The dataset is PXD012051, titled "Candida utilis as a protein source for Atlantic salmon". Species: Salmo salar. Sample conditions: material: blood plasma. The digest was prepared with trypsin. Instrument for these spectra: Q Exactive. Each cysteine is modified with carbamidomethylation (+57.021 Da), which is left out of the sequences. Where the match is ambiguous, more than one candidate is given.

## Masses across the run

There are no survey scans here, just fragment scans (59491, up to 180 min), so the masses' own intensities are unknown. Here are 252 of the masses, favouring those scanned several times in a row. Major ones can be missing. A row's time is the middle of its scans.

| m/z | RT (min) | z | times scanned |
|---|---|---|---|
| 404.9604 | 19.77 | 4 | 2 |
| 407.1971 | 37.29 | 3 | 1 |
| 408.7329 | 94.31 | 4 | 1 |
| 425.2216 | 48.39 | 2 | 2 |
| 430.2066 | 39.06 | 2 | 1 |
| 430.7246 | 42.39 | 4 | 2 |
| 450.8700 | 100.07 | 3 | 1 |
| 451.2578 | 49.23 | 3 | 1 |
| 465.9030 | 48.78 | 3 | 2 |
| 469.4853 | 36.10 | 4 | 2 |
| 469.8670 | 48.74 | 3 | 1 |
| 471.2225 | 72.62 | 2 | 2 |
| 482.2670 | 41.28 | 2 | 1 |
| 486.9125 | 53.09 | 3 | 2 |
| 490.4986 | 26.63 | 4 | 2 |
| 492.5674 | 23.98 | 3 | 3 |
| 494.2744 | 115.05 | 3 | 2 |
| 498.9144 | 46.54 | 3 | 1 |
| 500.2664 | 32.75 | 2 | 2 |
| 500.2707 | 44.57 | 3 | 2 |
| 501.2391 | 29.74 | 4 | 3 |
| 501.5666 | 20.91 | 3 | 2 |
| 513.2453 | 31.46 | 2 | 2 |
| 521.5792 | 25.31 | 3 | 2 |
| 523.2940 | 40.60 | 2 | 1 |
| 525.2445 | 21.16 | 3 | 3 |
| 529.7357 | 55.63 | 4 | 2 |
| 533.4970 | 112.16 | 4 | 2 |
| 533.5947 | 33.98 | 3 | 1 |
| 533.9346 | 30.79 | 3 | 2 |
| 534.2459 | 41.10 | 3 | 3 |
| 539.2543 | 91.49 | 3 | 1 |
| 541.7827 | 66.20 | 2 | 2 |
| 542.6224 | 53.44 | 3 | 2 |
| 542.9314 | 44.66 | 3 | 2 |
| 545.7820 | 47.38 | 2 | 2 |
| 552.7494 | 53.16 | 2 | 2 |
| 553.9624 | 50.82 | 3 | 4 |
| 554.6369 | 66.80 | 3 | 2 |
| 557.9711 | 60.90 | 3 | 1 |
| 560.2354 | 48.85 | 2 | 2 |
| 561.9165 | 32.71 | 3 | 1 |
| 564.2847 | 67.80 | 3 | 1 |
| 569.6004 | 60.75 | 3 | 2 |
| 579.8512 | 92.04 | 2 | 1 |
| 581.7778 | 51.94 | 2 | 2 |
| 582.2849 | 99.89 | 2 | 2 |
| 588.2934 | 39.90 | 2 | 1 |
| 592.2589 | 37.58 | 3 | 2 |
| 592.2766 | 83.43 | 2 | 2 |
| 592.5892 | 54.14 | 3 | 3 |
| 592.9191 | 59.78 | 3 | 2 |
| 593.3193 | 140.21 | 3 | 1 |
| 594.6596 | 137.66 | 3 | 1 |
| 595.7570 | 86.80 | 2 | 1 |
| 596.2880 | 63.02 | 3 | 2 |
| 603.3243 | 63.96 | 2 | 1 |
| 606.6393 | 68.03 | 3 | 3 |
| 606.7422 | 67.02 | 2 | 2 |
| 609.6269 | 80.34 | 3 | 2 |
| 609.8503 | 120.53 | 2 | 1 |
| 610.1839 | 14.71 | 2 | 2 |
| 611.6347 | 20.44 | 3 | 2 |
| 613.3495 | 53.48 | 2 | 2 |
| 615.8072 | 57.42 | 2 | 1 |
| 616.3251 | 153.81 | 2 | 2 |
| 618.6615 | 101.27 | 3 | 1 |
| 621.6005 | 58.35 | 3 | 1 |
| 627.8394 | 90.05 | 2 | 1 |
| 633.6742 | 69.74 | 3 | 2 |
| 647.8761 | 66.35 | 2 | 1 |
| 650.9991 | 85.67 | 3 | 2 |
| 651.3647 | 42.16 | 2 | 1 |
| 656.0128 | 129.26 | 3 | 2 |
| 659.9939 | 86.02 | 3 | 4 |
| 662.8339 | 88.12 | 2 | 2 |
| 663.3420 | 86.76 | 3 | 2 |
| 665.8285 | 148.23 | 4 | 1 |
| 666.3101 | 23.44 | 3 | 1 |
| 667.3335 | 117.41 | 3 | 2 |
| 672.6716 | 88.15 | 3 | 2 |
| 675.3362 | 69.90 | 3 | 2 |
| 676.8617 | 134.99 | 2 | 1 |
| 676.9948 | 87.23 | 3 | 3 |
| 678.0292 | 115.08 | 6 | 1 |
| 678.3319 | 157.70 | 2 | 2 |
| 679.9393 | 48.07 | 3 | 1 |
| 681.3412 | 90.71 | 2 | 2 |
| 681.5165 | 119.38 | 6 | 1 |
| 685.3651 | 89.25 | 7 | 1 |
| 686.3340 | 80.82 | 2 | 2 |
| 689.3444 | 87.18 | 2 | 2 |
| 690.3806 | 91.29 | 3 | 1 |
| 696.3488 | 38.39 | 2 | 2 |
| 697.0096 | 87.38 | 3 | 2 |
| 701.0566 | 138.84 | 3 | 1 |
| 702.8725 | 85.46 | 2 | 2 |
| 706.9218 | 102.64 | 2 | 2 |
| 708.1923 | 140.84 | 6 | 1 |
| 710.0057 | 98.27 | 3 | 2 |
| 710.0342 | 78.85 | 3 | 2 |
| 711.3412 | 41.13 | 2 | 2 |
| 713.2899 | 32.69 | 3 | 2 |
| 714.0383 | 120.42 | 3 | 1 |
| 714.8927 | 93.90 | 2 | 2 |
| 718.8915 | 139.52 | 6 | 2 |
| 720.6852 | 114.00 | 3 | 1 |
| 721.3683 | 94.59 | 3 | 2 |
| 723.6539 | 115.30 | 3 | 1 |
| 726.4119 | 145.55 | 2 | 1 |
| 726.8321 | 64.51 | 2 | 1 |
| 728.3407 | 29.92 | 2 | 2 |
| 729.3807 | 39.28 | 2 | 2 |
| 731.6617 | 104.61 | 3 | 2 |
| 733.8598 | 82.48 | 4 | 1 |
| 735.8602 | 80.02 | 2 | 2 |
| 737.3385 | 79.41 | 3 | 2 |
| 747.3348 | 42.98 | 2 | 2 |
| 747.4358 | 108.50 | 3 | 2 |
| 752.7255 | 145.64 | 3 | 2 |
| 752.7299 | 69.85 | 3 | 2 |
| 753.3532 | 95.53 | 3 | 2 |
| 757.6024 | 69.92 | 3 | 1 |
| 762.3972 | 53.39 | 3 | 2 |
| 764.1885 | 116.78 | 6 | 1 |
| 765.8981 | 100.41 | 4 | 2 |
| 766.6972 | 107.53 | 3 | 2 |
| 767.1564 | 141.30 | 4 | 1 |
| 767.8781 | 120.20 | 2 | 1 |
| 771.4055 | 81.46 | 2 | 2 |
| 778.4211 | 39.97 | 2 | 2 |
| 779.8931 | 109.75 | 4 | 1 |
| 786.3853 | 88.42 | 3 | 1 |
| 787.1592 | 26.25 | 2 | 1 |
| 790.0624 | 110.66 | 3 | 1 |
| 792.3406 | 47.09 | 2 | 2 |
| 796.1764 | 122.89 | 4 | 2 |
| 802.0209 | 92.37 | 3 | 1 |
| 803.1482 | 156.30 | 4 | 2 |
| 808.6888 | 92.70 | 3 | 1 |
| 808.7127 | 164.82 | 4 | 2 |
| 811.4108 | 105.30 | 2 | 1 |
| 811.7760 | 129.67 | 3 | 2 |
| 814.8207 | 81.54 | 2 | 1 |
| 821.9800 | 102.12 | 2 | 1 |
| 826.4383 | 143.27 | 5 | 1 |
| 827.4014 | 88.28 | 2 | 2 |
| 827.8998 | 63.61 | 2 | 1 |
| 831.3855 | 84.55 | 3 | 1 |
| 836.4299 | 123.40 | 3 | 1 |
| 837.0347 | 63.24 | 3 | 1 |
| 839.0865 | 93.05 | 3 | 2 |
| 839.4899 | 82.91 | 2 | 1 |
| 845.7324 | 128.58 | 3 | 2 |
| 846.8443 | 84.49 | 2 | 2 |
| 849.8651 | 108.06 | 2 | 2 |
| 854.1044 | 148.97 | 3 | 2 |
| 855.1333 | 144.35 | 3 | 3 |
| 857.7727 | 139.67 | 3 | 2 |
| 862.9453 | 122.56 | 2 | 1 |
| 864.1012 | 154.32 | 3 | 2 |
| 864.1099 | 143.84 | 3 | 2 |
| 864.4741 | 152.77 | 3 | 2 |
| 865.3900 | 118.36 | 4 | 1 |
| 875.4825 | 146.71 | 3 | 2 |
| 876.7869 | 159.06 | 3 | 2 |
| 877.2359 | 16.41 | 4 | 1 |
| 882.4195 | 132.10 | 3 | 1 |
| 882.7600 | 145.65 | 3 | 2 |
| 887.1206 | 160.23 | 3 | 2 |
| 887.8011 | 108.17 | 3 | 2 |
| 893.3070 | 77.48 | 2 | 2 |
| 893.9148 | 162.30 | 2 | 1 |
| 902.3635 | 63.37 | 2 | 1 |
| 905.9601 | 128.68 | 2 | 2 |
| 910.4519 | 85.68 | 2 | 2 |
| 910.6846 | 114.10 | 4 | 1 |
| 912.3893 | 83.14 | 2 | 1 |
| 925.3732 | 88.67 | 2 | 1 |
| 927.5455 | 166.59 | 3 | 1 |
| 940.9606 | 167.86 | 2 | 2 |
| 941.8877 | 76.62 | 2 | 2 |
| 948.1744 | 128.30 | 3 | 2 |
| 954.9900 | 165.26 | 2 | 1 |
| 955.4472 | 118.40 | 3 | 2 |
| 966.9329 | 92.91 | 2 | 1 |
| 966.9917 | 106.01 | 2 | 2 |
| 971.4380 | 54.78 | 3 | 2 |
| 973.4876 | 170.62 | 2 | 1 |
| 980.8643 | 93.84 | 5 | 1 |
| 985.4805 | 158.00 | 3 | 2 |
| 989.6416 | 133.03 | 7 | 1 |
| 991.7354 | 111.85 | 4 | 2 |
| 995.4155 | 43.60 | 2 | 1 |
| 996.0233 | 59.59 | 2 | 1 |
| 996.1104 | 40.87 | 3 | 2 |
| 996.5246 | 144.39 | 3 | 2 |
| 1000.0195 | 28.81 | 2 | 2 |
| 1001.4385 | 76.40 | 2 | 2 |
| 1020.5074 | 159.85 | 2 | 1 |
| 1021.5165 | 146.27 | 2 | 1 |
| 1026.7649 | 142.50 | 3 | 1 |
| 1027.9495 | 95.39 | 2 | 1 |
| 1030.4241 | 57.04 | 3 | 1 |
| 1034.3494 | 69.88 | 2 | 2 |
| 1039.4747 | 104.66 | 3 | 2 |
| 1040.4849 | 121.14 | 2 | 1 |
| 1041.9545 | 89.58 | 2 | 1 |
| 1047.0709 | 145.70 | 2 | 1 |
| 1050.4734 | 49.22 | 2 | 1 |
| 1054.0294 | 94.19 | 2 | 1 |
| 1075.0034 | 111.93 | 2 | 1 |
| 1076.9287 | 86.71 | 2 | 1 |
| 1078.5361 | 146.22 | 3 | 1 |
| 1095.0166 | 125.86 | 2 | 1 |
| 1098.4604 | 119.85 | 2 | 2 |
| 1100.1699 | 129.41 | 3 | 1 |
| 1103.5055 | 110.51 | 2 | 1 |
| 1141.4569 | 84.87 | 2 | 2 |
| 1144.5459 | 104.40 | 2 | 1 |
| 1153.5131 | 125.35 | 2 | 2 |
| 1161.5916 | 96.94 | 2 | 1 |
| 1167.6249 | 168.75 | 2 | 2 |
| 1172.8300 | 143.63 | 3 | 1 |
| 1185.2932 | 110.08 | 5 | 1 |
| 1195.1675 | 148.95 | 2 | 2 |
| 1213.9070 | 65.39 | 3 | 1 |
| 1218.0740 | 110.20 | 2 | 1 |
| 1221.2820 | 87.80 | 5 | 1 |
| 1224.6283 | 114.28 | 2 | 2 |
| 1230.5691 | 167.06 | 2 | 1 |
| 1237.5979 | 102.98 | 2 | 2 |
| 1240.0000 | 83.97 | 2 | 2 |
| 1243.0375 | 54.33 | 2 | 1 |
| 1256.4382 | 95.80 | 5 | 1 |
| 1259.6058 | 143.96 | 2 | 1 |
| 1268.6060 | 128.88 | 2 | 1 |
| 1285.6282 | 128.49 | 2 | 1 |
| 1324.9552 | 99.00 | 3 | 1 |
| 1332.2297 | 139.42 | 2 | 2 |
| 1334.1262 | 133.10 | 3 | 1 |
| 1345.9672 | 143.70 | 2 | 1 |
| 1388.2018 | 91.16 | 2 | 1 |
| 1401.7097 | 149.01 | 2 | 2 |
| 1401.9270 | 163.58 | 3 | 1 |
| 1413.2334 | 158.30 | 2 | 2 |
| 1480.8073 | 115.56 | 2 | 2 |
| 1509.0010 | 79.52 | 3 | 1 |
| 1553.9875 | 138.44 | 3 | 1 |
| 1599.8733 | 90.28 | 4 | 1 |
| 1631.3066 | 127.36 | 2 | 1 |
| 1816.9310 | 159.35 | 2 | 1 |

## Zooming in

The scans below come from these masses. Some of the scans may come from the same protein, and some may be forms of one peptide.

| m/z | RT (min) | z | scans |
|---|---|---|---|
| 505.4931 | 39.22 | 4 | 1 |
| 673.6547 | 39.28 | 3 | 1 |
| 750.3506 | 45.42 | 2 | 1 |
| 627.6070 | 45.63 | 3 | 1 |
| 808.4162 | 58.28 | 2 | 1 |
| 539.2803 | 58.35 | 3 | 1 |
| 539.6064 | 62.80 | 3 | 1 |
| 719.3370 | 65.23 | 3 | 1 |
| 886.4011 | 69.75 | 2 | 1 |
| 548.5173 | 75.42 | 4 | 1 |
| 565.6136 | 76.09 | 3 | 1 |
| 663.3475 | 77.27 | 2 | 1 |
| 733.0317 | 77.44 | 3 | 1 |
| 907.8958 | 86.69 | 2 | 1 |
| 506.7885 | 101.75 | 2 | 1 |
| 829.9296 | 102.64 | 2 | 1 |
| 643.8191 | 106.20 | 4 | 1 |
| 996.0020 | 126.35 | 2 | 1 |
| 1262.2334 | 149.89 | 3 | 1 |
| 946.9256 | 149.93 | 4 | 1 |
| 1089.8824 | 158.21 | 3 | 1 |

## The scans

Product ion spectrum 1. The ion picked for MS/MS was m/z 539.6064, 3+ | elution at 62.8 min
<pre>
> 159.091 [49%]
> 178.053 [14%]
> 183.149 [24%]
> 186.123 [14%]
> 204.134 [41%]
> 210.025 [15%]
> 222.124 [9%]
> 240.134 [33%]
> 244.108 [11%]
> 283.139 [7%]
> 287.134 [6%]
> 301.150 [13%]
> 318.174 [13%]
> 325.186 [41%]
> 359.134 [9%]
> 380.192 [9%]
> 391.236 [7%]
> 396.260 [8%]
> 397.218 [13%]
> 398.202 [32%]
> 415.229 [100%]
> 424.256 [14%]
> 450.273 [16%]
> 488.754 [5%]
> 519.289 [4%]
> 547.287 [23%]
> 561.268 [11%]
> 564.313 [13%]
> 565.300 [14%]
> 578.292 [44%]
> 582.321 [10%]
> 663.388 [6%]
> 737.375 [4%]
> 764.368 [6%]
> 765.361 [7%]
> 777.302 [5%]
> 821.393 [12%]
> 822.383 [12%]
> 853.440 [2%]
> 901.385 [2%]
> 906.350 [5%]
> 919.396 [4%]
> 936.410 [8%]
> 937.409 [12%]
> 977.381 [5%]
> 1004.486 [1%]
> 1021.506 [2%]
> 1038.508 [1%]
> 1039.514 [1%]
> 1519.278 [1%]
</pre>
Matched peaks: y2 +GK 204.134; y3 +N 318.174; y4 +P 415.229; y5 +Y 578.292; y6 +W 764.368; y7 +G 821.393; y8 +N(+0.98) 936.410; b5 582.321; b8 +VN(+0.98)G 853.440; b9 +W 1039.514; y2-H2O 186.123; y3-NH3 301.150; y4-H2O 397.218; y4-NH3 398.202; y5-NH3 561.268; y8-NH3 919.396; b2-H2O 240.134; b4-H2O 450.273; b5-H2O 564.313; b5-NH3 565.300; b6-H2O 663.388; b9-H2O 1021.506; internal-GW 244.108; internal-PLN 325.186; internal-N(+0.98)GW 359.134; internal-PLNV 424.256; imm. W 159.091
Best match: EKPLNVN(+0.98)GWYPNGK
Match confidence: 0.95
Protein: Complement factor H-like (LOC106598656, A0ABM3EHC4)

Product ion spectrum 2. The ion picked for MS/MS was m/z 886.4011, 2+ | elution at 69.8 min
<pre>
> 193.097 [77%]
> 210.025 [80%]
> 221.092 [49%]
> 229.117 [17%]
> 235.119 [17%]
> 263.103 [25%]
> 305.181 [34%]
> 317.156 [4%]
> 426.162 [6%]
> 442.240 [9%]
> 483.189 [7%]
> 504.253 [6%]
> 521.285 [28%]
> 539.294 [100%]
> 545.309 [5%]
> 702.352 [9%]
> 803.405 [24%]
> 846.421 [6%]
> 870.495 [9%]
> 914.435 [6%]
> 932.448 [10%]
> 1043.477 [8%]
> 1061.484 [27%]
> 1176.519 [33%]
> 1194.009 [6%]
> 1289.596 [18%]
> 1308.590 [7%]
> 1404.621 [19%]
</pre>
Matched peaks: y3 +GTK 305.181; y4 +H 442.240; y5 +P 539.294; y6 +Y 702.352; y7 +T 803.405; y8 +E 932.448; y9 +E 1061.484; y10 +D 1176.519; y11 +L 1289.596; y12 +D 1404.621; b2 +GY 221.092; b4 +FD 483.189; y5-H2O 521.285; y8-H2O 914.435; y9-H2O 1043.477; a2 193.097; internal-DL 229.117; internal-PH 235.119; internal-FD 263.103
Best match: GYFDLDEETYPHGTK
Match confidence: 0.90
Protein: Complement factor H-like (LOC106598656, A0ABM3EHC4)

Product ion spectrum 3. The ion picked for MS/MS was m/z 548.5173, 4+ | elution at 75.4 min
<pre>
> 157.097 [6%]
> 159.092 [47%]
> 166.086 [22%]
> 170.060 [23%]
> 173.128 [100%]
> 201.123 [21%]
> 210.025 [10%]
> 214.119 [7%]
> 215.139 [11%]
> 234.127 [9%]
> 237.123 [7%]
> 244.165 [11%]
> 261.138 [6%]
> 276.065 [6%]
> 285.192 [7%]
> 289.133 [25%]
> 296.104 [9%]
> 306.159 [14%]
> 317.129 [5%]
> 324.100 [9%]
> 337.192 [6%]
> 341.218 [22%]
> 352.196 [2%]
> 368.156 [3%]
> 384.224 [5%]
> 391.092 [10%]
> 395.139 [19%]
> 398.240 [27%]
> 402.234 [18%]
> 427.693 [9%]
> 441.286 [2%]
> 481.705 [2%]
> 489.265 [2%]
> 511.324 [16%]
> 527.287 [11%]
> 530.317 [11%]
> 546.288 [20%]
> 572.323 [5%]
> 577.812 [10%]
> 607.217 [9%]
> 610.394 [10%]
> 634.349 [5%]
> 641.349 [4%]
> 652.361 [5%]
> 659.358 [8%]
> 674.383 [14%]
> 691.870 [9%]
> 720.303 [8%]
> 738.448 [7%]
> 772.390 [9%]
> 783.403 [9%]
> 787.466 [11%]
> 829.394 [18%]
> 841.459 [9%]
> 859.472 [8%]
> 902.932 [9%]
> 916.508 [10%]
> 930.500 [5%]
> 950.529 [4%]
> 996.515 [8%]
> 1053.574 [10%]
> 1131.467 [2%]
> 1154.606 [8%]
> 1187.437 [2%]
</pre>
Matched peaks: y4 402.234; y5 +S 489.265; y6 +G 546.288; y7 +K 674.383; y8 +I 787.466; y9 +E 916.508; y10 +H 1053.574; y10 2+ 527.287; y11 +T 1154.606; y11 2+ 577.812; y12 2+ +L 634.349; y13 2+ +D 691.870; y15 2+ +DC 829.394; y16 2+ +F 902.932; b2 +TV 201.123; y4-H2O 384.224; a2 173.128; internal-LT 215.139; internal-DC 276.065; internal-LTH 352.196; internal-THE 368.156; internal-DCD 391.092; imm. W 159.092
Best match: TVWFDCDLTHEIKGSPSAK
Match confidence: 0.99
Protein: Complement factor H-like (LOC106598656, A0ABM3EHC4)

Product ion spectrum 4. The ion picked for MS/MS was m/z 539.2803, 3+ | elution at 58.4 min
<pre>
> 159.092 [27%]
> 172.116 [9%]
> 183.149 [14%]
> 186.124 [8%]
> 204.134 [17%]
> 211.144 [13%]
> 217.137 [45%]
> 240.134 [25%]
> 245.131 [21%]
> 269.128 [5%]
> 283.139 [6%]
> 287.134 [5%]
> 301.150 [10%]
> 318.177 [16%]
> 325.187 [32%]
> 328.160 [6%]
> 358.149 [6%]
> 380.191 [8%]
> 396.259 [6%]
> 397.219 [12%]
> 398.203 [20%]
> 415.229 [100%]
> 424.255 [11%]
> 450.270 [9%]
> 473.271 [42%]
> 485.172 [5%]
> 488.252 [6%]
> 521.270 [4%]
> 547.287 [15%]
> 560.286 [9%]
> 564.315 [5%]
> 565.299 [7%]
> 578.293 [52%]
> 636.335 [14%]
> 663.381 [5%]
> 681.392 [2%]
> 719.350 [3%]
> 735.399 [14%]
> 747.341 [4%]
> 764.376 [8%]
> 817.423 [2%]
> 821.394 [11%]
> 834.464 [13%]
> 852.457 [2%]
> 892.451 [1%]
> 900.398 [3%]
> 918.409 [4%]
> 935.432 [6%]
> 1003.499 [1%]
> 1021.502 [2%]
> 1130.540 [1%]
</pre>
Against scan 1, this peptide measures about 0.98 Da lighter. The peaks in common include that scan's y2, y3, y4, y5, y6 and y7. Shifted by that mass: scan 1's b8 to 852.457, y8 to 935.432.
Matched peaks: y2 +GK 204.134; y3 +N 318.177; y4 +P 415.229; y5 +Y 578.293; y6 +W 764.376; y7 +G 821.394; y8 +N 935.432; b6 681.392; b8 +NG 852.457; y2-H2O 186.124; y3-NH3 301.150; y4-H2O 397.219; y4-NH3 398.203; y6-NH3 747.341; y8-NH3 918.409; b2-H2O 240.134; b4-H2O 450.270; b5-H2O 564.315; b5-NH3 565.299; b6-H2O 663.381; b9-NH3 1021.502; internal-PL-CO 183.149; internal-PL 211.144; internal-PLN 325.187; internal-NVN 328.160; internal-NGW 358.149; internal-PLNV 424.255; imm. W 159.092
Best match: EKPLNVNGWYPNGK
Match confidence: 0.99
Protein: Complement factor H-like (LOC106598656, A0ABM3EHC4)

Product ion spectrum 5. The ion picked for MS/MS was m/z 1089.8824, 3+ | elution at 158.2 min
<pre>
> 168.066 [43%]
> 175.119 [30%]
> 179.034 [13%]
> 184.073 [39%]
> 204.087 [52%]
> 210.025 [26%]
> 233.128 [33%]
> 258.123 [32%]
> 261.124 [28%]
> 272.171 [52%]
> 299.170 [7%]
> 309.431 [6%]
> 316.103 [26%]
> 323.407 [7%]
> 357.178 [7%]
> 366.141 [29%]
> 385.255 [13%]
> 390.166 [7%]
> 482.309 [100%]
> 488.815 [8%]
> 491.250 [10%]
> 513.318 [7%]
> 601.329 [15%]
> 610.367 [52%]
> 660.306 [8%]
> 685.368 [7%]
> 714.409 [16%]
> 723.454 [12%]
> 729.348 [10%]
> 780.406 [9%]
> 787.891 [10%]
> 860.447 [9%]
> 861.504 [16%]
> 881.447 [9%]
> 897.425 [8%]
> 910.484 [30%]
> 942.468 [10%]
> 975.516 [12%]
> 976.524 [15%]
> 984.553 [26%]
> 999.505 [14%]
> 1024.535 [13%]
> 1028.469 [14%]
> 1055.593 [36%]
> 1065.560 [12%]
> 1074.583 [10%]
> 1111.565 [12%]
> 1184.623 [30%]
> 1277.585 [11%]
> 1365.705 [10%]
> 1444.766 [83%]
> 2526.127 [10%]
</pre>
Matched peaks: y1 +R 175.119; y2 +P 272.171; y3 +L 385.255; y4 +P 482.309; y5 +Q 610.367; y6 +L 723.454; y8 +NF 984.553; y9 +A 1055.593; y10 +E 1184.623; y12 +PY 1444.766; b2 +AW 258.123; b6 729.348; b7-H2O 897.425; internal-YP-CO 233.128; internal-YP 261.124; internal-NLA 299.170; internal-PYE 390.166
Best match: AWLQETWVNLAMVDYPYEANFLQPLPR at M+3
Match confidence: 0.85
Protein: Lysosomal Pro-X carboxypeptidase isoform X1 (prcp, A0ABM3DMQ5)

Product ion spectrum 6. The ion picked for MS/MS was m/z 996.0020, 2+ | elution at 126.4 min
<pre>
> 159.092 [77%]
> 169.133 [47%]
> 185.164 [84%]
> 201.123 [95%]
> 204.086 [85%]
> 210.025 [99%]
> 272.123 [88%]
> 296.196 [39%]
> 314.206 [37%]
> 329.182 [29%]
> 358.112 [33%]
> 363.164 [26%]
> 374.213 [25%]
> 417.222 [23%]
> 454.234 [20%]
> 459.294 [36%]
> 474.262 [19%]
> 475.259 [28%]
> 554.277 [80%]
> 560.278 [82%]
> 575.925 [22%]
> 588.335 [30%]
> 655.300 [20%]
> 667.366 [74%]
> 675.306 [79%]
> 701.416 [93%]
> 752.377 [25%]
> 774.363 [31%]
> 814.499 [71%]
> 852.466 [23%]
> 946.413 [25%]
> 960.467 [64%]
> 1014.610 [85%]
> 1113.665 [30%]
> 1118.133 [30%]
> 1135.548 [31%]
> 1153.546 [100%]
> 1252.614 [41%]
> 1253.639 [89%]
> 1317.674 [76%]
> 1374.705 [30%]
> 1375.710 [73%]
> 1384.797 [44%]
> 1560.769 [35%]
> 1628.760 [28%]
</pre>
Matched peaks: y3 +QAR 374.213; y5 +GE 560.278; y6 +N(+0.98) 675.306; y7 +V 774.363; y9 +SV 960.467; y12 +PFL 1317.674; y13 +G 1374.705; y14 +W 1560.769; internal-VN(+0.98)G 272.123; imm. W 159.092
Best match: ETSLWGPFLSVVN(+0.98)GEQAR
Match confidence: 0.90
Protein: Transcobalamin-2 (TCO2, C0H8M3)

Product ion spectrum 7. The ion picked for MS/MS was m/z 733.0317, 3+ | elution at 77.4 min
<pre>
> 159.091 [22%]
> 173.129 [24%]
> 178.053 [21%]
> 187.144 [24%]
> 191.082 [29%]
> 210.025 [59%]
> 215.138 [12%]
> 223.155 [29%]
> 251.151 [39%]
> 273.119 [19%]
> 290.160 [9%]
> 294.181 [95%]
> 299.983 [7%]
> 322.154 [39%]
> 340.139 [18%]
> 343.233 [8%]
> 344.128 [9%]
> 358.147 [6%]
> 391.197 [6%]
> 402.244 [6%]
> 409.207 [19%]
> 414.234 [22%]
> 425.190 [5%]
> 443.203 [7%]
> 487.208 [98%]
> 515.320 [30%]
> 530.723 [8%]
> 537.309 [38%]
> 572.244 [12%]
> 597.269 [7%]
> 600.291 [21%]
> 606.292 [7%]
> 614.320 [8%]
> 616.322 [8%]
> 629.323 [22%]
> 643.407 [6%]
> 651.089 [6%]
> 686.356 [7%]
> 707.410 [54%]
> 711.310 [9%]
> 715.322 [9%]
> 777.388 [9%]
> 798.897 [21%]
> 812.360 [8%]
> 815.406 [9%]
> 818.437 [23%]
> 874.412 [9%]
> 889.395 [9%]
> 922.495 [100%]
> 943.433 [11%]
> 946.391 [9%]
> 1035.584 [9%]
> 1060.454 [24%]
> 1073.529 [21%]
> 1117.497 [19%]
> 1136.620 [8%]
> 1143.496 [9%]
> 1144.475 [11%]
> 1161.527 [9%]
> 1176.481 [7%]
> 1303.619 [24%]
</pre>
Matched peaks: y2 +FK 294.181; y3 +D 409.207; y4 +K 537.309; y6 +GI 707.410; y8 +SQ 922.495; y9 +L 1035.584; y10 +T 1136.620; y15 2+ 798.897; b3 +YWH 487.208; b4 +L 600.291; b7 +SSD 889.395; b8 +G 946.391; b9 +N 1060.454; b9 2+ 530.723; y3-H2O 391.197; y7-NH3 818.437; b10-H2O 1143.496; b10-NH3 1144.475; b10-H2O 2+ 572.244; b17-NH3 2+ 943.433; a2 322.154; internal-TL-CO 187.144; internal-TL 215.138; internal-HL-CO 223.155; internal-HL 251.151; internal-GNT 273.119; internal-GIKD 414.234; imm. W 159.091
Best match: YWHLSSDGNTLSQGIKDFK at M+1
Match confidence: 0.99
Protein: Transcobalamin-2 (TCO2, C0H8M3)

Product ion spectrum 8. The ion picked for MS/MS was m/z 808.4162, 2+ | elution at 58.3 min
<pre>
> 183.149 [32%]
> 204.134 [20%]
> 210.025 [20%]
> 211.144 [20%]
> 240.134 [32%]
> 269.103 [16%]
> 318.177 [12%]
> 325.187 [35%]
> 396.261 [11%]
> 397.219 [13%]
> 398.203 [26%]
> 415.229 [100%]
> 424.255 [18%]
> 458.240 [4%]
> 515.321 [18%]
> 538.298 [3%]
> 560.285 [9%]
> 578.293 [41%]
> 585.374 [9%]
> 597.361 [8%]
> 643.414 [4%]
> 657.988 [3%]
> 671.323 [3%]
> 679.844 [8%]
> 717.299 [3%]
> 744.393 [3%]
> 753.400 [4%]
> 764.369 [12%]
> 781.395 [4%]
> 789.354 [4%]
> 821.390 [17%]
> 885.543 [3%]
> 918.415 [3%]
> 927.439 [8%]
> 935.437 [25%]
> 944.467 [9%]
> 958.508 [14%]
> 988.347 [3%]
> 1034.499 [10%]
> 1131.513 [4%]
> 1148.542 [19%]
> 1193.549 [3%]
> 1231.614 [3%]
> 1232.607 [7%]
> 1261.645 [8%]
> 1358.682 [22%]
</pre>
The same neutral mass as scan 4, in a different charge state and at about the same time. Recurring here: scan 4's y2, y3, y4, y5, y6, y7 and y8.
Matched peaks: y2 +GK 204.134; y3 +N 318.177; y4 +P 415.229; y5 +Y 578.293; y6 +W 764.369; y7 +G 821.390; y8 +N 935.437; y9 +V 1034.499; y10 +N 1148.542; y11 +L 1261.645; y12 +P 1358.682; y12 2+ 679.844; y4-H2O 397.219; y4-NH3 398.203; y8-NH3 918.415; y10-NH3 1131.513; b2-H2O 240.134; internal-PL-CO 183.149; internal-PL 211.144; internal-PLN 325.187; internal-PLNV 424.255; internal-PLNVN 538.298
Best match: EKPLNVNGWYPNGK
Match confidence: 0.99
Protein: Complement factor H-like (LOC106598656, A0ABM3EHC4)

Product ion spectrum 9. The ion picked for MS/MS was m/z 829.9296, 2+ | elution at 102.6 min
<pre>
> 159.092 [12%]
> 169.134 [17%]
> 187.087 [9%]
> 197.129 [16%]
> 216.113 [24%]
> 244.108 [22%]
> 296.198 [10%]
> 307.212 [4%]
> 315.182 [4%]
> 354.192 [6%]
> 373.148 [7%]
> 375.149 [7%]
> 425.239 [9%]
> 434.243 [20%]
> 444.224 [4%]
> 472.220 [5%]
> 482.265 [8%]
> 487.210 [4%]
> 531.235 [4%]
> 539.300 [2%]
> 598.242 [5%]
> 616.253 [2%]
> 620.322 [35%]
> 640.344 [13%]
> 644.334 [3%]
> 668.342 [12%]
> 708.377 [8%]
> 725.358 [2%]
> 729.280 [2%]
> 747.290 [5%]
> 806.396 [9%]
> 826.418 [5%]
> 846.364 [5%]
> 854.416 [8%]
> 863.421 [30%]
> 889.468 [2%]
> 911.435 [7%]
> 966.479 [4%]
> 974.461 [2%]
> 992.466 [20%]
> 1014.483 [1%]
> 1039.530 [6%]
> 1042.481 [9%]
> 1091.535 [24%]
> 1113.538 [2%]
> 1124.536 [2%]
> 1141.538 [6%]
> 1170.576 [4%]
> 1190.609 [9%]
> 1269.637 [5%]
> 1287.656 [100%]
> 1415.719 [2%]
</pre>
Matched peaks: y4 434.243; y5 +W 620.322; y6 +W 806.396; y7 +G 863.421; y8 +E 992.466; y9 +V 1091.535; y10 +V 1190.609; y11 +P 1287.656; y11 2+ 644.334; y12 2+ +K 708.377; b2 +GW 244.108; b9 1039.530; y8-H2O 974.461; y11-H2O 1269.637; b3-H2O 354.192; a2 216.113; internal-PV-CO 169.134; internal-PV 197.129; internal-PVV 296.198; internal-WK 315.182; internal-EGW 373.148; internal-WGM 375.149; internal-PVVE 425.239; internal-VEGW 472.220; internal-GWWG 487.210; internal-PVVEGW 668.342; imm. W 159.092
Best match: GWKPVVEGWWGMVK
Match confidence: 0.99
Protein: Complement factor H-like (LOC106598656, A0ABM3EHC4)

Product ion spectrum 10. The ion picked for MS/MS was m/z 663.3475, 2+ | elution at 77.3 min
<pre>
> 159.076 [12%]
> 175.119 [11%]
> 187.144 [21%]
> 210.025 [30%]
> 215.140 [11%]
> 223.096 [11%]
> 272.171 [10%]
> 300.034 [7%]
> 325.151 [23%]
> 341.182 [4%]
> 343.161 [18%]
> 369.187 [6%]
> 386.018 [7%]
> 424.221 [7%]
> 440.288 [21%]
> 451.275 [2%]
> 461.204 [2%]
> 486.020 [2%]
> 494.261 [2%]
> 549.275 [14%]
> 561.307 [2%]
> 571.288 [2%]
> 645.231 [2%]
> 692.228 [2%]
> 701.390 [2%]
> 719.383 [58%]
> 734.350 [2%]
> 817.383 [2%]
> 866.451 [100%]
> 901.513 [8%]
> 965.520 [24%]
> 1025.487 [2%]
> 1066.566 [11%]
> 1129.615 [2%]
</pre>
Matched peaks: y1 +R 175.119; y2 +P 272.171; y4 +YN 549.275; y6 +GL 719.383; y7 +F 866.451; y8 +V 965.520; y9 +T 1066.566; b2 +TG 159.076; y3-NH3 369.187; b4-H2O 343.161
Best match: TGTTVFGLYNPR
Match confidence: 0.99
Protein: Thrombospondin-4-B (LOC106568354, A0ABM3CPI8)

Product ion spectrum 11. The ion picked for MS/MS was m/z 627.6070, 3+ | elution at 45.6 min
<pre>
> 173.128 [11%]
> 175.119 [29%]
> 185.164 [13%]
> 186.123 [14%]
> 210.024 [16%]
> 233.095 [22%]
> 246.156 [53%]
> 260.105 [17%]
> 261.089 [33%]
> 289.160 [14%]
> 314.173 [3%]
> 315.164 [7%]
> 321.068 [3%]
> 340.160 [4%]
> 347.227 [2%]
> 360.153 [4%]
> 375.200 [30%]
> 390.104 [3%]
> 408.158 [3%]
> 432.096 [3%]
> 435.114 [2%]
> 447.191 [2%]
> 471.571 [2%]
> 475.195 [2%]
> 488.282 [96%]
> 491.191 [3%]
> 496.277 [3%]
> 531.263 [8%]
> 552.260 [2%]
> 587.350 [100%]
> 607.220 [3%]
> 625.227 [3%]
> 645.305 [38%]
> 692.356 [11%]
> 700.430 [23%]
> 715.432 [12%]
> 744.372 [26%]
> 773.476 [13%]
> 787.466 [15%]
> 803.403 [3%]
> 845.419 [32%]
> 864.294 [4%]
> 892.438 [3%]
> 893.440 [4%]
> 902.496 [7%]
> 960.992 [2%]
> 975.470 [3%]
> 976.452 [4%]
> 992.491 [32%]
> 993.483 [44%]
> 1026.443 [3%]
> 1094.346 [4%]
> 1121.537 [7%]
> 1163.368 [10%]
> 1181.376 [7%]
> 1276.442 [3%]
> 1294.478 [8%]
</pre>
Matched peaks: y1 +R 175.119; y2 +A 246.156; y3 +E 375.200; y4 +L 488.282; y5 +V 587.350; y6 +L 700.430; y7 +S 787.466; y8 +D 902.496; b2 +GK 186.123; b3 +E 315.164; b4 +C 475.195; b7 +CND 864.294; b9 +DD 1094.346; b10 +S 1181.376; b11 +L 1294.478; b10-H2O 1163.368; b11-H2O 1276.442; internal-CC 321.068
Best match: GKECCNDDDSLVLEAR
Match confidence: 0.99
Protein: Transcobalamin-2 (TCO2, C0H8M3)
Probably mixed in: MEFTVNQNNR (2+), giving b2 261.089; y2 289.160; b3 408.158; y4 531.263; y5 645.305; y6 744.372; y7 845.419; y8 992.491; y9 1121.537

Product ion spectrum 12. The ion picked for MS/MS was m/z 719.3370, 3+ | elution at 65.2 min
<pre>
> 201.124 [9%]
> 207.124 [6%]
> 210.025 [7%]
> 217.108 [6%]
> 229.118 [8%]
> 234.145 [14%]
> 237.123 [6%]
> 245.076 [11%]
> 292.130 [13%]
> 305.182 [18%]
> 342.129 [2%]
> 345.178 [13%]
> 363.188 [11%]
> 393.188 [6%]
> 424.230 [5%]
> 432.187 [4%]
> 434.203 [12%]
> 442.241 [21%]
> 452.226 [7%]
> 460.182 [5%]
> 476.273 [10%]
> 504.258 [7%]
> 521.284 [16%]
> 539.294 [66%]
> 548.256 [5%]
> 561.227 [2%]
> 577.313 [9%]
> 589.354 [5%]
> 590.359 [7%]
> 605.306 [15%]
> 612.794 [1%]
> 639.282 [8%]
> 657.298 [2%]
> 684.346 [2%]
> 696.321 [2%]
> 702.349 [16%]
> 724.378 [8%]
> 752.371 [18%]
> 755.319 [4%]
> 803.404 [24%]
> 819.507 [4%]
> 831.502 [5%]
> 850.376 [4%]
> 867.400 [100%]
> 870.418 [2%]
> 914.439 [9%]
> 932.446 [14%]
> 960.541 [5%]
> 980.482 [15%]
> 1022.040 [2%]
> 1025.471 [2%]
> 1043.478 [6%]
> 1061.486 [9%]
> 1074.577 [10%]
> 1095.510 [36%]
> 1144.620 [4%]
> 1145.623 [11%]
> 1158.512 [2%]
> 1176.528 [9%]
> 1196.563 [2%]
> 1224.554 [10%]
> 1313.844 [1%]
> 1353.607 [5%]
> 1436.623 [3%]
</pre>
Against scan 2, this peptide measures about 384.20 Da heavier. Recurring here: that scan's y3, y5, y7, y8 and y9. Shifted by that mass: that scan's b2 to 605.306 (b5 here), b4 to 867.400 (b7 here).
Matched peaks: y3 +GTK 305.182; y5 +PH 539.294; y7 +TY 803.404; y8 +E 932.446; y9 +E 1061.486; b2 +LD 229.118; b4 +RG 442.241; b5 +Y 605.306; b6 +F 752.371; b7 +D 867.400; b7 2+ 434.203; b8 +L 980.482; b9 +D 1095.510; b9 2+ 548.256; b10 +E 1224.554; b11 +E 1353.607; y5-H2O 521.284; y6-H2O 684.346; y8-H2O 914.439; y9-H2O 1043.478; y10-H2O 1158.512; b4-H2O 424.230; b7-NH3 850.376; b12-H2O 1436.623; a2 201.124; a5 577.313; a6 724.378; a10 1196.563; internal-DE 245.076; internal-PHGT 393.188
Best match: LDRGYFDLDEETYPHGTK
Match confidence: 0.99
Protein: Complement factor H-like (LOC106598656, A0ABM3EHC4)
Probably mixed in: AGYANEQLLIESK (2+), giving y2 234.145; b3 292.130; y3 363.188; y4 476.273; y5 589.354; y10 1144.620

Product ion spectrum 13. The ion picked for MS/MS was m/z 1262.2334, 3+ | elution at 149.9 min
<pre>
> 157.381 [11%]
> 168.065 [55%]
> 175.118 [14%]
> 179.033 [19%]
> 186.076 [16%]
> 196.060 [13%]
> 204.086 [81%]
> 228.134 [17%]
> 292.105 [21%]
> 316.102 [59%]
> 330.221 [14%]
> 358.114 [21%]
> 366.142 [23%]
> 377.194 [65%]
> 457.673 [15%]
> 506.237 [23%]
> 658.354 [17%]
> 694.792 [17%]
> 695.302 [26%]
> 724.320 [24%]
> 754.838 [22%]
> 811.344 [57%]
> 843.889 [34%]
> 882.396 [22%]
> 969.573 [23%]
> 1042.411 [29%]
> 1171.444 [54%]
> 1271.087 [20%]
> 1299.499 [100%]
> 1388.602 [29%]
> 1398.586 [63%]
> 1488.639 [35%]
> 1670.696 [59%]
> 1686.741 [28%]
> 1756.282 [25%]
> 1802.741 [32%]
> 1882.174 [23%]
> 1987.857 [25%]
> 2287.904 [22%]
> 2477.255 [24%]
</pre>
Matched peaks: y1 +R 175.118; y3 +AM 377.194; y4 +E 506.237; y6 +SM 724.320; y7 +S 811.344; y8 +A 882.396; y9 +C 1042.411; y10 +E 1171.444; y11 +Q 1299.499; y12 +V 1398.586; y15 +GSQ 1670.696; b14 1388.602; b14 2+ 694.792; b17 +VQA 1686.741; b17 2+ 843.889; internal-VQ 228.134
Best match: ADGHMGNEFSTGLAVQALLAMGSQVQECASSMEAMR
Match confidence: 0.90
Protein: Transcobalamin-2 (TCO2, C0H8M3)

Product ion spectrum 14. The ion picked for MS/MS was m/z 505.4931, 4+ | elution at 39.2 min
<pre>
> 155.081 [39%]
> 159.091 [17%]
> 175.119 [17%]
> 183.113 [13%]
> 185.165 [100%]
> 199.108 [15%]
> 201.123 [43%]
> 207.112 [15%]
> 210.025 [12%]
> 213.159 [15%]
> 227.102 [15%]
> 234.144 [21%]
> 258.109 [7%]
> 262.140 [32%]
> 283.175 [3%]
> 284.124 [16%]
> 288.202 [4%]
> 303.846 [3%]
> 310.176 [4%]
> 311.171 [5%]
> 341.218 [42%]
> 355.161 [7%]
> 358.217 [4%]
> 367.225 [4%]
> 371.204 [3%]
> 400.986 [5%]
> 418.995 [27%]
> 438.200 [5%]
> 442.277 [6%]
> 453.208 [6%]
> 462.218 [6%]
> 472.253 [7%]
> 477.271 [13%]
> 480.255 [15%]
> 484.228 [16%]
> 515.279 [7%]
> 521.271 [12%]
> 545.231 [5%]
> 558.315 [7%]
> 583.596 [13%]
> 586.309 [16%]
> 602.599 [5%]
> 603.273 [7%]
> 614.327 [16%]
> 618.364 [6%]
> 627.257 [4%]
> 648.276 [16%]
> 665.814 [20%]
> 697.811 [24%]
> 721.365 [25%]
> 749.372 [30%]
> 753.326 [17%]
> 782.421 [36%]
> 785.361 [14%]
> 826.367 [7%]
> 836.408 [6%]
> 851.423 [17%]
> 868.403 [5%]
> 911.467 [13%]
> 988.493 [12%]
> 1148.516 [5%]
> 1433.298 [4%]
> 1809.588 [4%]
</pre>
Matched peaks: y2 +SK 234.144; y4 +TW 521.271; y7 +SDK 851.423; y8 +H 988.493; y9 +C 1148.516; y10 2+ +M(+15.99) 648.276; y11 2+ +V 697.811; y13 2+ +EQ 826.367; y14 3+ +P 583.596; y15 3+ +G 602.599; b2 +LV 213.159; y11-CH4SO 2+ 665.814; y12-NH3 2+ 753.326; a2 185.165; internal-GPE 284.124; internal-PEQ 355.161; imm. W 159.091
Best match: LVGPEQVM(+15.99)CHSDKTWSK at M+1
Match confidence: 0.99
Protein: Complement factor H-like (LOC106598656, A0ABM3EHC4)

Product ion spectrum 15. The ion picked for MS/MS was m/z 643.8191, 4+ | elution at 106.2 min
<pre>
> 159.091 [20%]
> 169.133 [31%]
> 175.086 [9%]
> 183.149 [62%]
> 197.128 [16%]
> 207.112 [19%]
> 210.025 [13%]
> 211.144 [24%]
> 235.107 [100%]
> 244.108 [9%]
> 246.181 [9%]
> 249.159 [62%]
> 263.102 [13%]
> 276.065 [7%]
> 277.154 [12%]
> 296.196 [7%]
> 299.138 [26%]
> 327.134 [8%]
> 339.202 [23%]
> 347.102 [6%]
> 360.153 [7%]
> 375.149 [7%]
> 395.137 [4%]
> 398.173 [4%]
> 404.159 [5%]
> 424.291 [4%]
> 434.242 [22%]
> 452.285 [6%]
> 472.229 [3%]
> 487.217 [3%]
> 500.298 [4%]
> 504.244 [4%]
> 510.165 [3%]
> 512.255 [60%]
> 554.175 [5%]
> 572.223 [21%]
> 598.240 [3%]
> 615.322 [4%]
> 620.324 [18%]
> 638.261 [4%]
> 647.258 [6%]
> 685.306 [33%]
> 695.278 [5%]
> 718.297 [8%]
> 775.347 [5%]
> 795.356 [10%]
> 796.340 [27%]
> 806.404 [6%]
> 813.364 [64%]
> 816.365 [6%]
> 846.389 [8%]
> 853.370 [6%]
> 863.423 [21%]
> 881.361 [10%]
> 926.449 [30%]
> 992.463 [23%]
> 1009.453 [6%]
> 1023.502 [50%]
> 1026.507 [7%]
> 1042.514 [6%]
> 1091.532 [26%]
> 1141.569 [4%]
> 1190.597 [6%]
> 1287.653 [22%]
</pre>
Against scan 9, this peptide measures about 913.40 Da heavier. Shared peaks include scan 9's y4, y5, y6, y7, y8, y9, y10 and y11.
Matched peaks: y2 +VK 246.181; y4 +GM 434.242; y5 +W 620.324; y6 +W 806.404; y7 +G 863.423; y8 +E 992.463; y9 +V 1091.532; y10 +V 1190.597; y11 +P 1287.653; b2 +LY 277.154; y7-NH3 846.389; a2 249.159; internal-PVV 296.196; internal-ACD 347.102; internal-WGM 375.149; internal-YAC 395.137; internal-YYA 398.173; internal-CDK 404.159; internal-KPVV 424.291; internal-KGWK 500.298; internal-YACD 510.165; imm. W 159.091
Best match: LYYACDKGWKPVVEGWWGMVK
Match confidence: 0.99
Protein: Complement factor H-like (LOC106598656, A0ABM3EHC4)

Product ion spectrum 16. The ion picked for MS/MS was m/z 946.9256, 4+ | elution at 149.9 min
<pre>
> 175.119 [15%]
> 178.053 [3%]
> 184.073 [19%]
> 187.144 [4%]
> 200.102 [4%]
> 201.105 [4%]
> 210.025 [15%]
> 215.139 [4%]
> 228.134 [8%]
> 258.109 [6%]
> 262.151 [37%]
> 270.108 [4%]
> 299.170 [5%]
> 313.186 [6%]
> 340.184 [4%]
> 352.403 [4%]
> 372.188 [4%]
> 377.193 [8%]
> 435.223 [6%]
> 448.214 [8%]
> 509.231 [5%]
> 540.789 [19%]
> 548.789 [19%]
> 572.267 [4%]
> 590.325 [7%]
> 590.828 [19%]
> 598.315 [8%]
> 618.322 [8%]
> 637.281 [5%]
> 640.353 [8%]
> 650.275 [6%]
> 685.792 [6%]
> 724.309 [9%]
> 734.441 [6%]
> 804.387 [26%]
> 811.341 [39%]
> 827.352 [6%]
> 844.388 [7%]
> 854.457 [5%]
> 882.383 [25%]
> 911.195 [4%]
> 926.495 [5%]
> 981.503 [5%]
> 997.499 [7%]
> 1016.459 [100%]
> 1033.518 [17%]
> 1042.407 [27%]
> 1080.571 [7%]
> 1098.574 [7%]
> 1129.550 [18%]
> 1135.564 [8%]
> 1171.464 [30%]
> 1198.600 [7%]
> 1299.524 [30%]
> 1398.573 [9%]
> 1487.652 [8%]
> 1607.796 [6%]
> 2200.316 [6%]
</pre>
Same neutral mass as scan 13, in a different charge state and at about the same time. Recurring here: that scan's y3, y6, y7, y8, y9, y10, y11 and y12.
Matched peaks: y1 +R 175.119; y3 +AM 377.193; y5 +ME 637.281; y6 +S 724.309; y7 +S 811.341; y8 +A 882.383; y9 +C 1042.407; y10 +E 1171.464; y11 +Q 1299.524; y12 +V 1398.573; b15 1487.652; b13-H2O 2+ 650.275; b14-H2O 2+ 685.792; internal-AVQ 299.170; internal-QAL 313.186; internal-GSQV 372.188
Best match: ADGHMGNEFSTGLAVQALLAMGSQVQECASSMEAMR
Match confidence: 0.90
Protein: Transcobalamin-2 (TCO2, C0H8M3)

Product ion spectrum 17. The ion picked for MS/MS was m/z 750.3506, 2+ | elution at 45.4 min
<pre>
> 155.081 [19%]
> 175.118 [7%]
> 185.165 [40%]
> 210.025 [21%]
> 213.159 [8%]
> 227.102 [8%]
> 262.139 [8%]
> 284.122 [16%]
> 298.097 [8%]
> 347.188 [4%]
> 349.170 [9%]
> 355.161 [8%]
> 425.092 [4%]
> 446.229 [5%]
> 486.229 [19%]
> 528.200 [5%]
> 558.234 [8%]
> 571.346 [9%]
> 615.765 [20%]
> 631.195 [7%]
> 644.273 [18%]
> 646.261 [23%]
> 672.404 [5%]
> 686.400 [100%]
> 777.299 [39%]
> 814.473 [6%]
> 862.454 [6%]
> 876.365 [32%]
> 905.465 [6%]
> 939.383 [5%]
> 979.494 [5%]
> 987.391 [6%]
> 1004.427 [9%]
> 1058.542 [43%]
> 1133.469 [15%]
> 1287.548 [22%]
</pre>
Matched peaks: y2 +DK 262.139; y3 +S 349.170; y4 +H 486.229; y5 +C 646.261; y6 +M 777.299; y7 +V 876.365; y8 +Q 1004.427; y9 +E 1133.469; y10 2+ +P 615.765; y11 +G 1287.548; y11 2+ 644.273; b2 +LV 213.159; y8-NH3 987.391; y9-H2O 2+ 558.234; a2 185.165; internal-GP 155.081; internal-PE 227.102; internal-GPE 284.122; internal-CH 298.097; internal-PEQ 355.161
Best match: LVGPEQVMCHSDK
Match confidence: 0.99
Protein: Complement factor H-like (LOC106598656, A0ABM3EHC4)

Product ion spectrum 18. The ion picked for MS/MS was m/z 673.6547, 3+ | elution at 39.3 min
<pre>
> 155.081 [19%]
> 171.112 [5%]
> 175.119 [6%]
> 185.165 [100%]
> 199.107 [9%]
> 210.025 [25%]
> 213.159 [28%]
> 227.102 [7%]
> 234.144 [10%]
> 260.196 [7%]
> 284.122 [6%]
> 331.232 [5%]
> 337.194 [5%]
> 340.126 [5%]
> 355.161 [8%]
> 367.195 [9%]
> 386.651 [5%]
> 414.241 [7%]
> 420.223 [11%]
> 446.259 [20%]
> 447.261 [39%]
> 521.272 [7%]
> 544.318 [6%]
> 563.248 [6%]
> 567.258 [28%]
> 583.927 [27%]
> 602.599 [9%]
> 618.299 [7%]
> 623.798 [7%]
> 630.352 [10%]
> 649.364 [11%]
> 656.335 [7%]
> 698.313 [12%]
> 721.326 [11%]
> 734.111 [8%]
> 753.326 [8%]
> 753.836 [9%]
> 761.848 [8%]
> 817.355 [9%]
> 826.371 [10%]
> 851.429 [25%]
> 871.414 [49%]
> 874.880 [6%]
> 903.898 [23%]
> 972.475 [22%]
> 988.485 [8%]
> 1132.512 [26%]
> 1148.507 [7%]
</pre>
Matched peaks: y2 +SK 234.144; y3 +W 420.223; y4 +T 521.272; y5 +K 649.364; y7 +SD 851.429; y8 +H 988.485; y9 +C 1148.507; y12 2+ +QVM(+15.99) 761.848; y13 2+ +E 826.371; y14 2+ +P 874.880; y15 3+ +G 602.599; b2 +LV 213.159; y12-NH3 2+ 753.326; y13-H2O 2+ 817.355; a2 185.165; internal-GPE 284.122; internal-HSD 340.126; internal-PEQ 355.161
Best match: LVGPEQVM(+15.99)CHSDKTWSK at M+1
Match confidence: 0.98
Protein: Complement factor H-like (LOC106598656, A0ABM3EHC4)

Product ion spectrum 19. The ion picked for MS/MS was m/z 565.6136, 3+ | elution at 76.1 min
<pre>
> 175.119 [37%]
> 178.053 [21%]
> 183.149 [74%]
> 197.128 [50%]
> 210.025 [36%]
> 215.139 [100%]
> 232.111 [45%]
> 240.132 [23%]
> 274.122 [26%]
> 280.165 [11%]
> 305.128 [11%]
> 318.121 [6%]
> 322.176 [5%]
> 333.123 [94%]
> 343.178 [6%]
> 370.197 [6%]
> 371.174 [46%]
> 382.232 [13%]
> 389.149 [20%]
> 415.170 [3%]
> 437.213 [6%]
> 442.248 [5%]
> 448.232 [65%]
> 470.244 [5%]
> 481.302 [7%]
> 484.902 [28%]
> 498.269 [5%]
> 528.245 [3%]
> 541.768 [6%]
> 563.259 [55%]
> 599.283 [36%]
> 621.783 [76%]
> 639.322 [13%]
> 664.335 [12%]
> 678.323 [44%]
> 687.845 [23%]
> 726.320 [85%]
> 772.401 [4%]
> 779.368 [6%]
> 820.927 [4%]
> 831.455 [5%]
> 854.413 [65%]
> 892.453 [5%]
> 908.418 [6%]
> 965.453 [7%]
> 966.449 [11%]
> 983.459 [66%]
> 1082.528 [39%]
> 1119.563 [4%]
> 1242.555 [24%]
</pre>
Matched peaks: y1 +R 175.119; y3 +LC 448.232; y4 +D 563.259; y5 +Y 726.320; y6 +K 854.413; y7 +E 983.459; y8 +V 1082.528; y8 2+ 541.768; y9 +C 1242.555; y9 2+ 621.783; y10 2+ +L 678.323; y11 3+ +P 484.902; y2-NH3 318.121; y7-H2O 965.453; b3-H2O 322.176; a2 215.139; internal-LC 274.122; internal-PLC 371.174; internal-CVE 389.149; internal-PLCV 470.244; internal-PLCVE 599.283
Best match: ELPLCVEKYDLCR
Match confidence: 0.99
Protein: Complement factor H-like (LOC106598656, A0ABM3EHC4)

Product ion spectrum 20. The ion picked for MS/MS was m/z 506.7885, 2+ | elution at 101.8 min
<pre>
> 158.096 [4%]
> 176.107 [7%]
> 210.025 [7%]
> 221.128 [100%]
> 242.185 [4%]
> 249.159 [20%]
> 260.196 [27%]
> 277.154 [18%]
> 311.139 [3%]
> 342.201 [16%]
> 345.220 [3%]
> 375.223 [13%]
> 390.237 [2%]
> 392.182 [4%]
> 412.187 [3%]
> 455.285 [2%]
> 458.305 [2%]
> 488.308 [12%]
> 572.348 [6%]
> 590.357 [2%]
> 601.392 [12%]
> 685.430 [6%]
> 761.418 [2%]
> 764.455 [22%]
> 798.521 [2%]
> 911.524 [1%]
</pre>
Matched peaks: y2 +LK 260.196; y3 +D 375.223; y4 +L 488.308; y5 +L 601.392; y6 +Y 764.455; y7 +F 911.524; b3 +TFY 412.187; y2-H2O 242.185; a2 221.128; internal-YL-CO 249.159; internal-YL 277.154; internal-FY 311.139; internal-LLD 342.201; internal-YLL 390.237; internal-LLDL 455.285
Best match: TFYLLDLK
Match confidence: 0.99
Protein: Complement factor H-like (LOC106598656, A0ABM3EHC4)

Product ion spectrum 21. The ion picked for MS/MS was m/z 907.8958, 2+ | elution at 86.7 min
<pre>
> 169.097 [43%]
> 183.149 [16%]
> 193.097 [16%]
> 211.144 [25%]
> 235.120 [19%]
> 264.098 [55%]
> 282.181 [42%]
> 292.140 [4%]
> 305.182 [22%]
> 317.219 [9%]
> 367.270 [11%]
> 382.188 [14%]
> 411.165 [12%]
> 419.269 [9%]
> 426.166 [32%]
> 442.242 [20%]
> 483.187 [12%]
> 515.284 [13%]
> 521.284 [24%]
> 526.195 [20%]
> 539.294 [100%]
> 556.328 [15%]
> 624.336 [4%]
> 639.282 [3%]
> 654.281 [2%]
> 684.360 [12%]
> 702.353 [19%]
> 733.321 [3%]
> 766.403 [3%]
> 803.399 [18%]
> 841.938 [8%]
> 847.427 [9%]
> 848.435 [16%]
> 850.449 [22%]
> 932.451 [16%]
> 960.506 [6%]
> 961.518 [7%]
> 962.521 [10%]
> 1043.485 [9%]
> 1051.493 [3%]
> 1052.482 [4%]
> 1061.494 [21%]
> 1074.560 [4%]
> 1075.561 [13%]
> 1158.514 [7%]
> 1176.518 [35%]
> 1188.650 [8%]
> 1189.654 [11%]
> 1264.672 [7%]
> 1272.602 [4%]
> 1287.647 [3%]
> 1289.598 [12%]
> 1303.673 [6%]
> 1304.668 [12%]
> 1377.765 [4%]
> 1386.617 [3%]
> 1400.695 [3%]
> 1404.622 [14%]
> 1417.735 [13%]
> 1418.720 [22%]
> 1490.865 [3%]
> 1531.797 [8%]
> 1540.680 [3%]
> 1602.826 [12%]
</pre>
Compared with scan 2, this peptide measures about 42.99 Da heavier. Recurring here: that scan's y5, y6, y7, y8, y9, y10, y11 and y12.
Matched peaks: y3 +GTK 305.182; y4 +H 442.242; y5 +P 539.294; y6 +Y 702.353; y7 +T 803.399; y8 +E 932.451; y9 +E 1061.494; y10 +D 1176.518; y11 +L 1289.598; y12 +D 1404.622; b2 +(+43.01)-GY 264.098; b3 +F 411.165; b4 +D 526.195; b5 +L 639.282; y5-H2O 521.284; y6-H2O 684.360; y9-H2O 1043.485; y10-H2O 1158.514; y12-H2O 1386.617; internal-PH 235.120; internal-PHG 292.140; internal-YFD 426.166
Best match: (+43.01)-GYFDLDEETYPHGTK
Match confidence: 0.85
Protein: Complement factor H-like (LOC106598656, A0ABM3EHC4)

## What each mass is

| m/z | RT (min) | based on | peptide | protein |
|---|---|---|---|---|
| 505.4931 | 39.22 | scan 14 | LVGPEQVM(+15.99)CHSDKTWSK at M+1 | Complement factor H-like (A0ABM3EHC4) |
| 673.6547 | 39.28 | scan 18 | LVGPEQVM(+15.99)CHSDKTWSK at M+1 | Complement factor H-like (A0ABM3EHC4) |
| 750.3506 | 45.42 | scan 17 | LVGPEQVMCHSDK | Complement factor H-like (A0ABM3EHC4) |
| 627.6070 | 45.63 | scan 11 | GKECCNDDDSLVLEAR | TCO2 |
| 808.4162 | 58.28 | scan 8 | EKPLNVNGWYPNGK | Complement factor H-like (A0ABM3EHC4) |
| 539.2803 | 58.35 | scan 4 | EKPLNVNGWYPNGK | Complement factor H-like (A0ABM3EHC4) |
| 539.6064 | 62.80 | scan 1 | EKPLNVN(+0.98)GWYPNGK | Complement factor H-like (A0ABM3EHC4) |
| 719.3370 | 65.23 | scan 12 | LDRGYFDLDEETYPHGTK | Complement factor H-like (A0ABM3EHC4) |
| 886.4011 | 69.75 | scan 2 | GYFDLDEETYPHGTK | Complement factor H-like (A0ABM3EHC4) |
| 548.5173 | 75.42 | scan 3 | TVWFDCDLTHEIKGSPSAK | Complement factor H-like (A0ABM3EHC4) |
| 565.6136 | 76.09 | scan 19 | ELPLCVEKYDLCR | Complement factor H-like (A0ABM3EHC4) |
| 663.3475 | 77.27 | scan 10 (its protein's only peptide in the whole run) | TGTTVFGLYNPR | Thrombospondin-4-B (A0ABM3CPI8) (rests on one peptide) |
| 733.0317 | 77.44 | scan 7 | YWHLSSDGNTLSQGIKDFK at M+1 | TCO2 |
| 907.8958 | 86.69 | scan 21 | (+43.01)-GYFDLDEETYPHGTK | Complement factor H-like (A0ABM3EHC4) |
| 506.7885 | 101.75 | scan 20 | TFYLLDLK | Complement factor H-like (A0ABM3EHC4) |
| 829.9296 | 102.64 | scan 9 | GWKPVVEGWWGMVK | Complement factor H-like (A0ABM3EHC4) |
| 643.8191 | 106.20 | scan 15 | LYYACDKGWKPVVEGWWGMVK | Complement factor H-like (A0ABM3EHC4) |
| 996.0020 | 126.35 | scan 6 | ETSLWGPFLSVVN(+0.98)GEQAR | TCO2 |
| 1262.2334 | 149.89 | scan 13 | ADGHMGNEFSTGLAVQALLAMGSQVQECASSMEAMR | TCO2 |
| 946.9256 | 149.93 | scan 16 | ADGHMGNEFSTGLAVQALLAMGSQVQECASSMEAMR | TCO2 |
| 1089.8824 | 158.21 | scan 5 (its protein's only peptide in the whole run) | AWLQETWVNLAMVDYPYEANFLQPLPR at M+3 | prcp (rests on one peptide) |

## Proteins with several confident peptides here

- Scans 1, 2, 3, 4, 8, 9, 12, 14, 15, 17, 18, 19, 20 and 21: 10 peptides of Complement factor H-like (LOC106598656, A0ABM3EHC4). These scans cover residues 41-79, 107-139, 147-159, 1258-1274 and 1288-1295 of its 1299 residues.
- Scans 6, 7, 11, 13 and 16: 4 peptides of Transcobalamin-2 (TCO2, C0H8M3). These scans cover residues 233-268, 299-314, 371-388 and 394-412 of its 426 residues.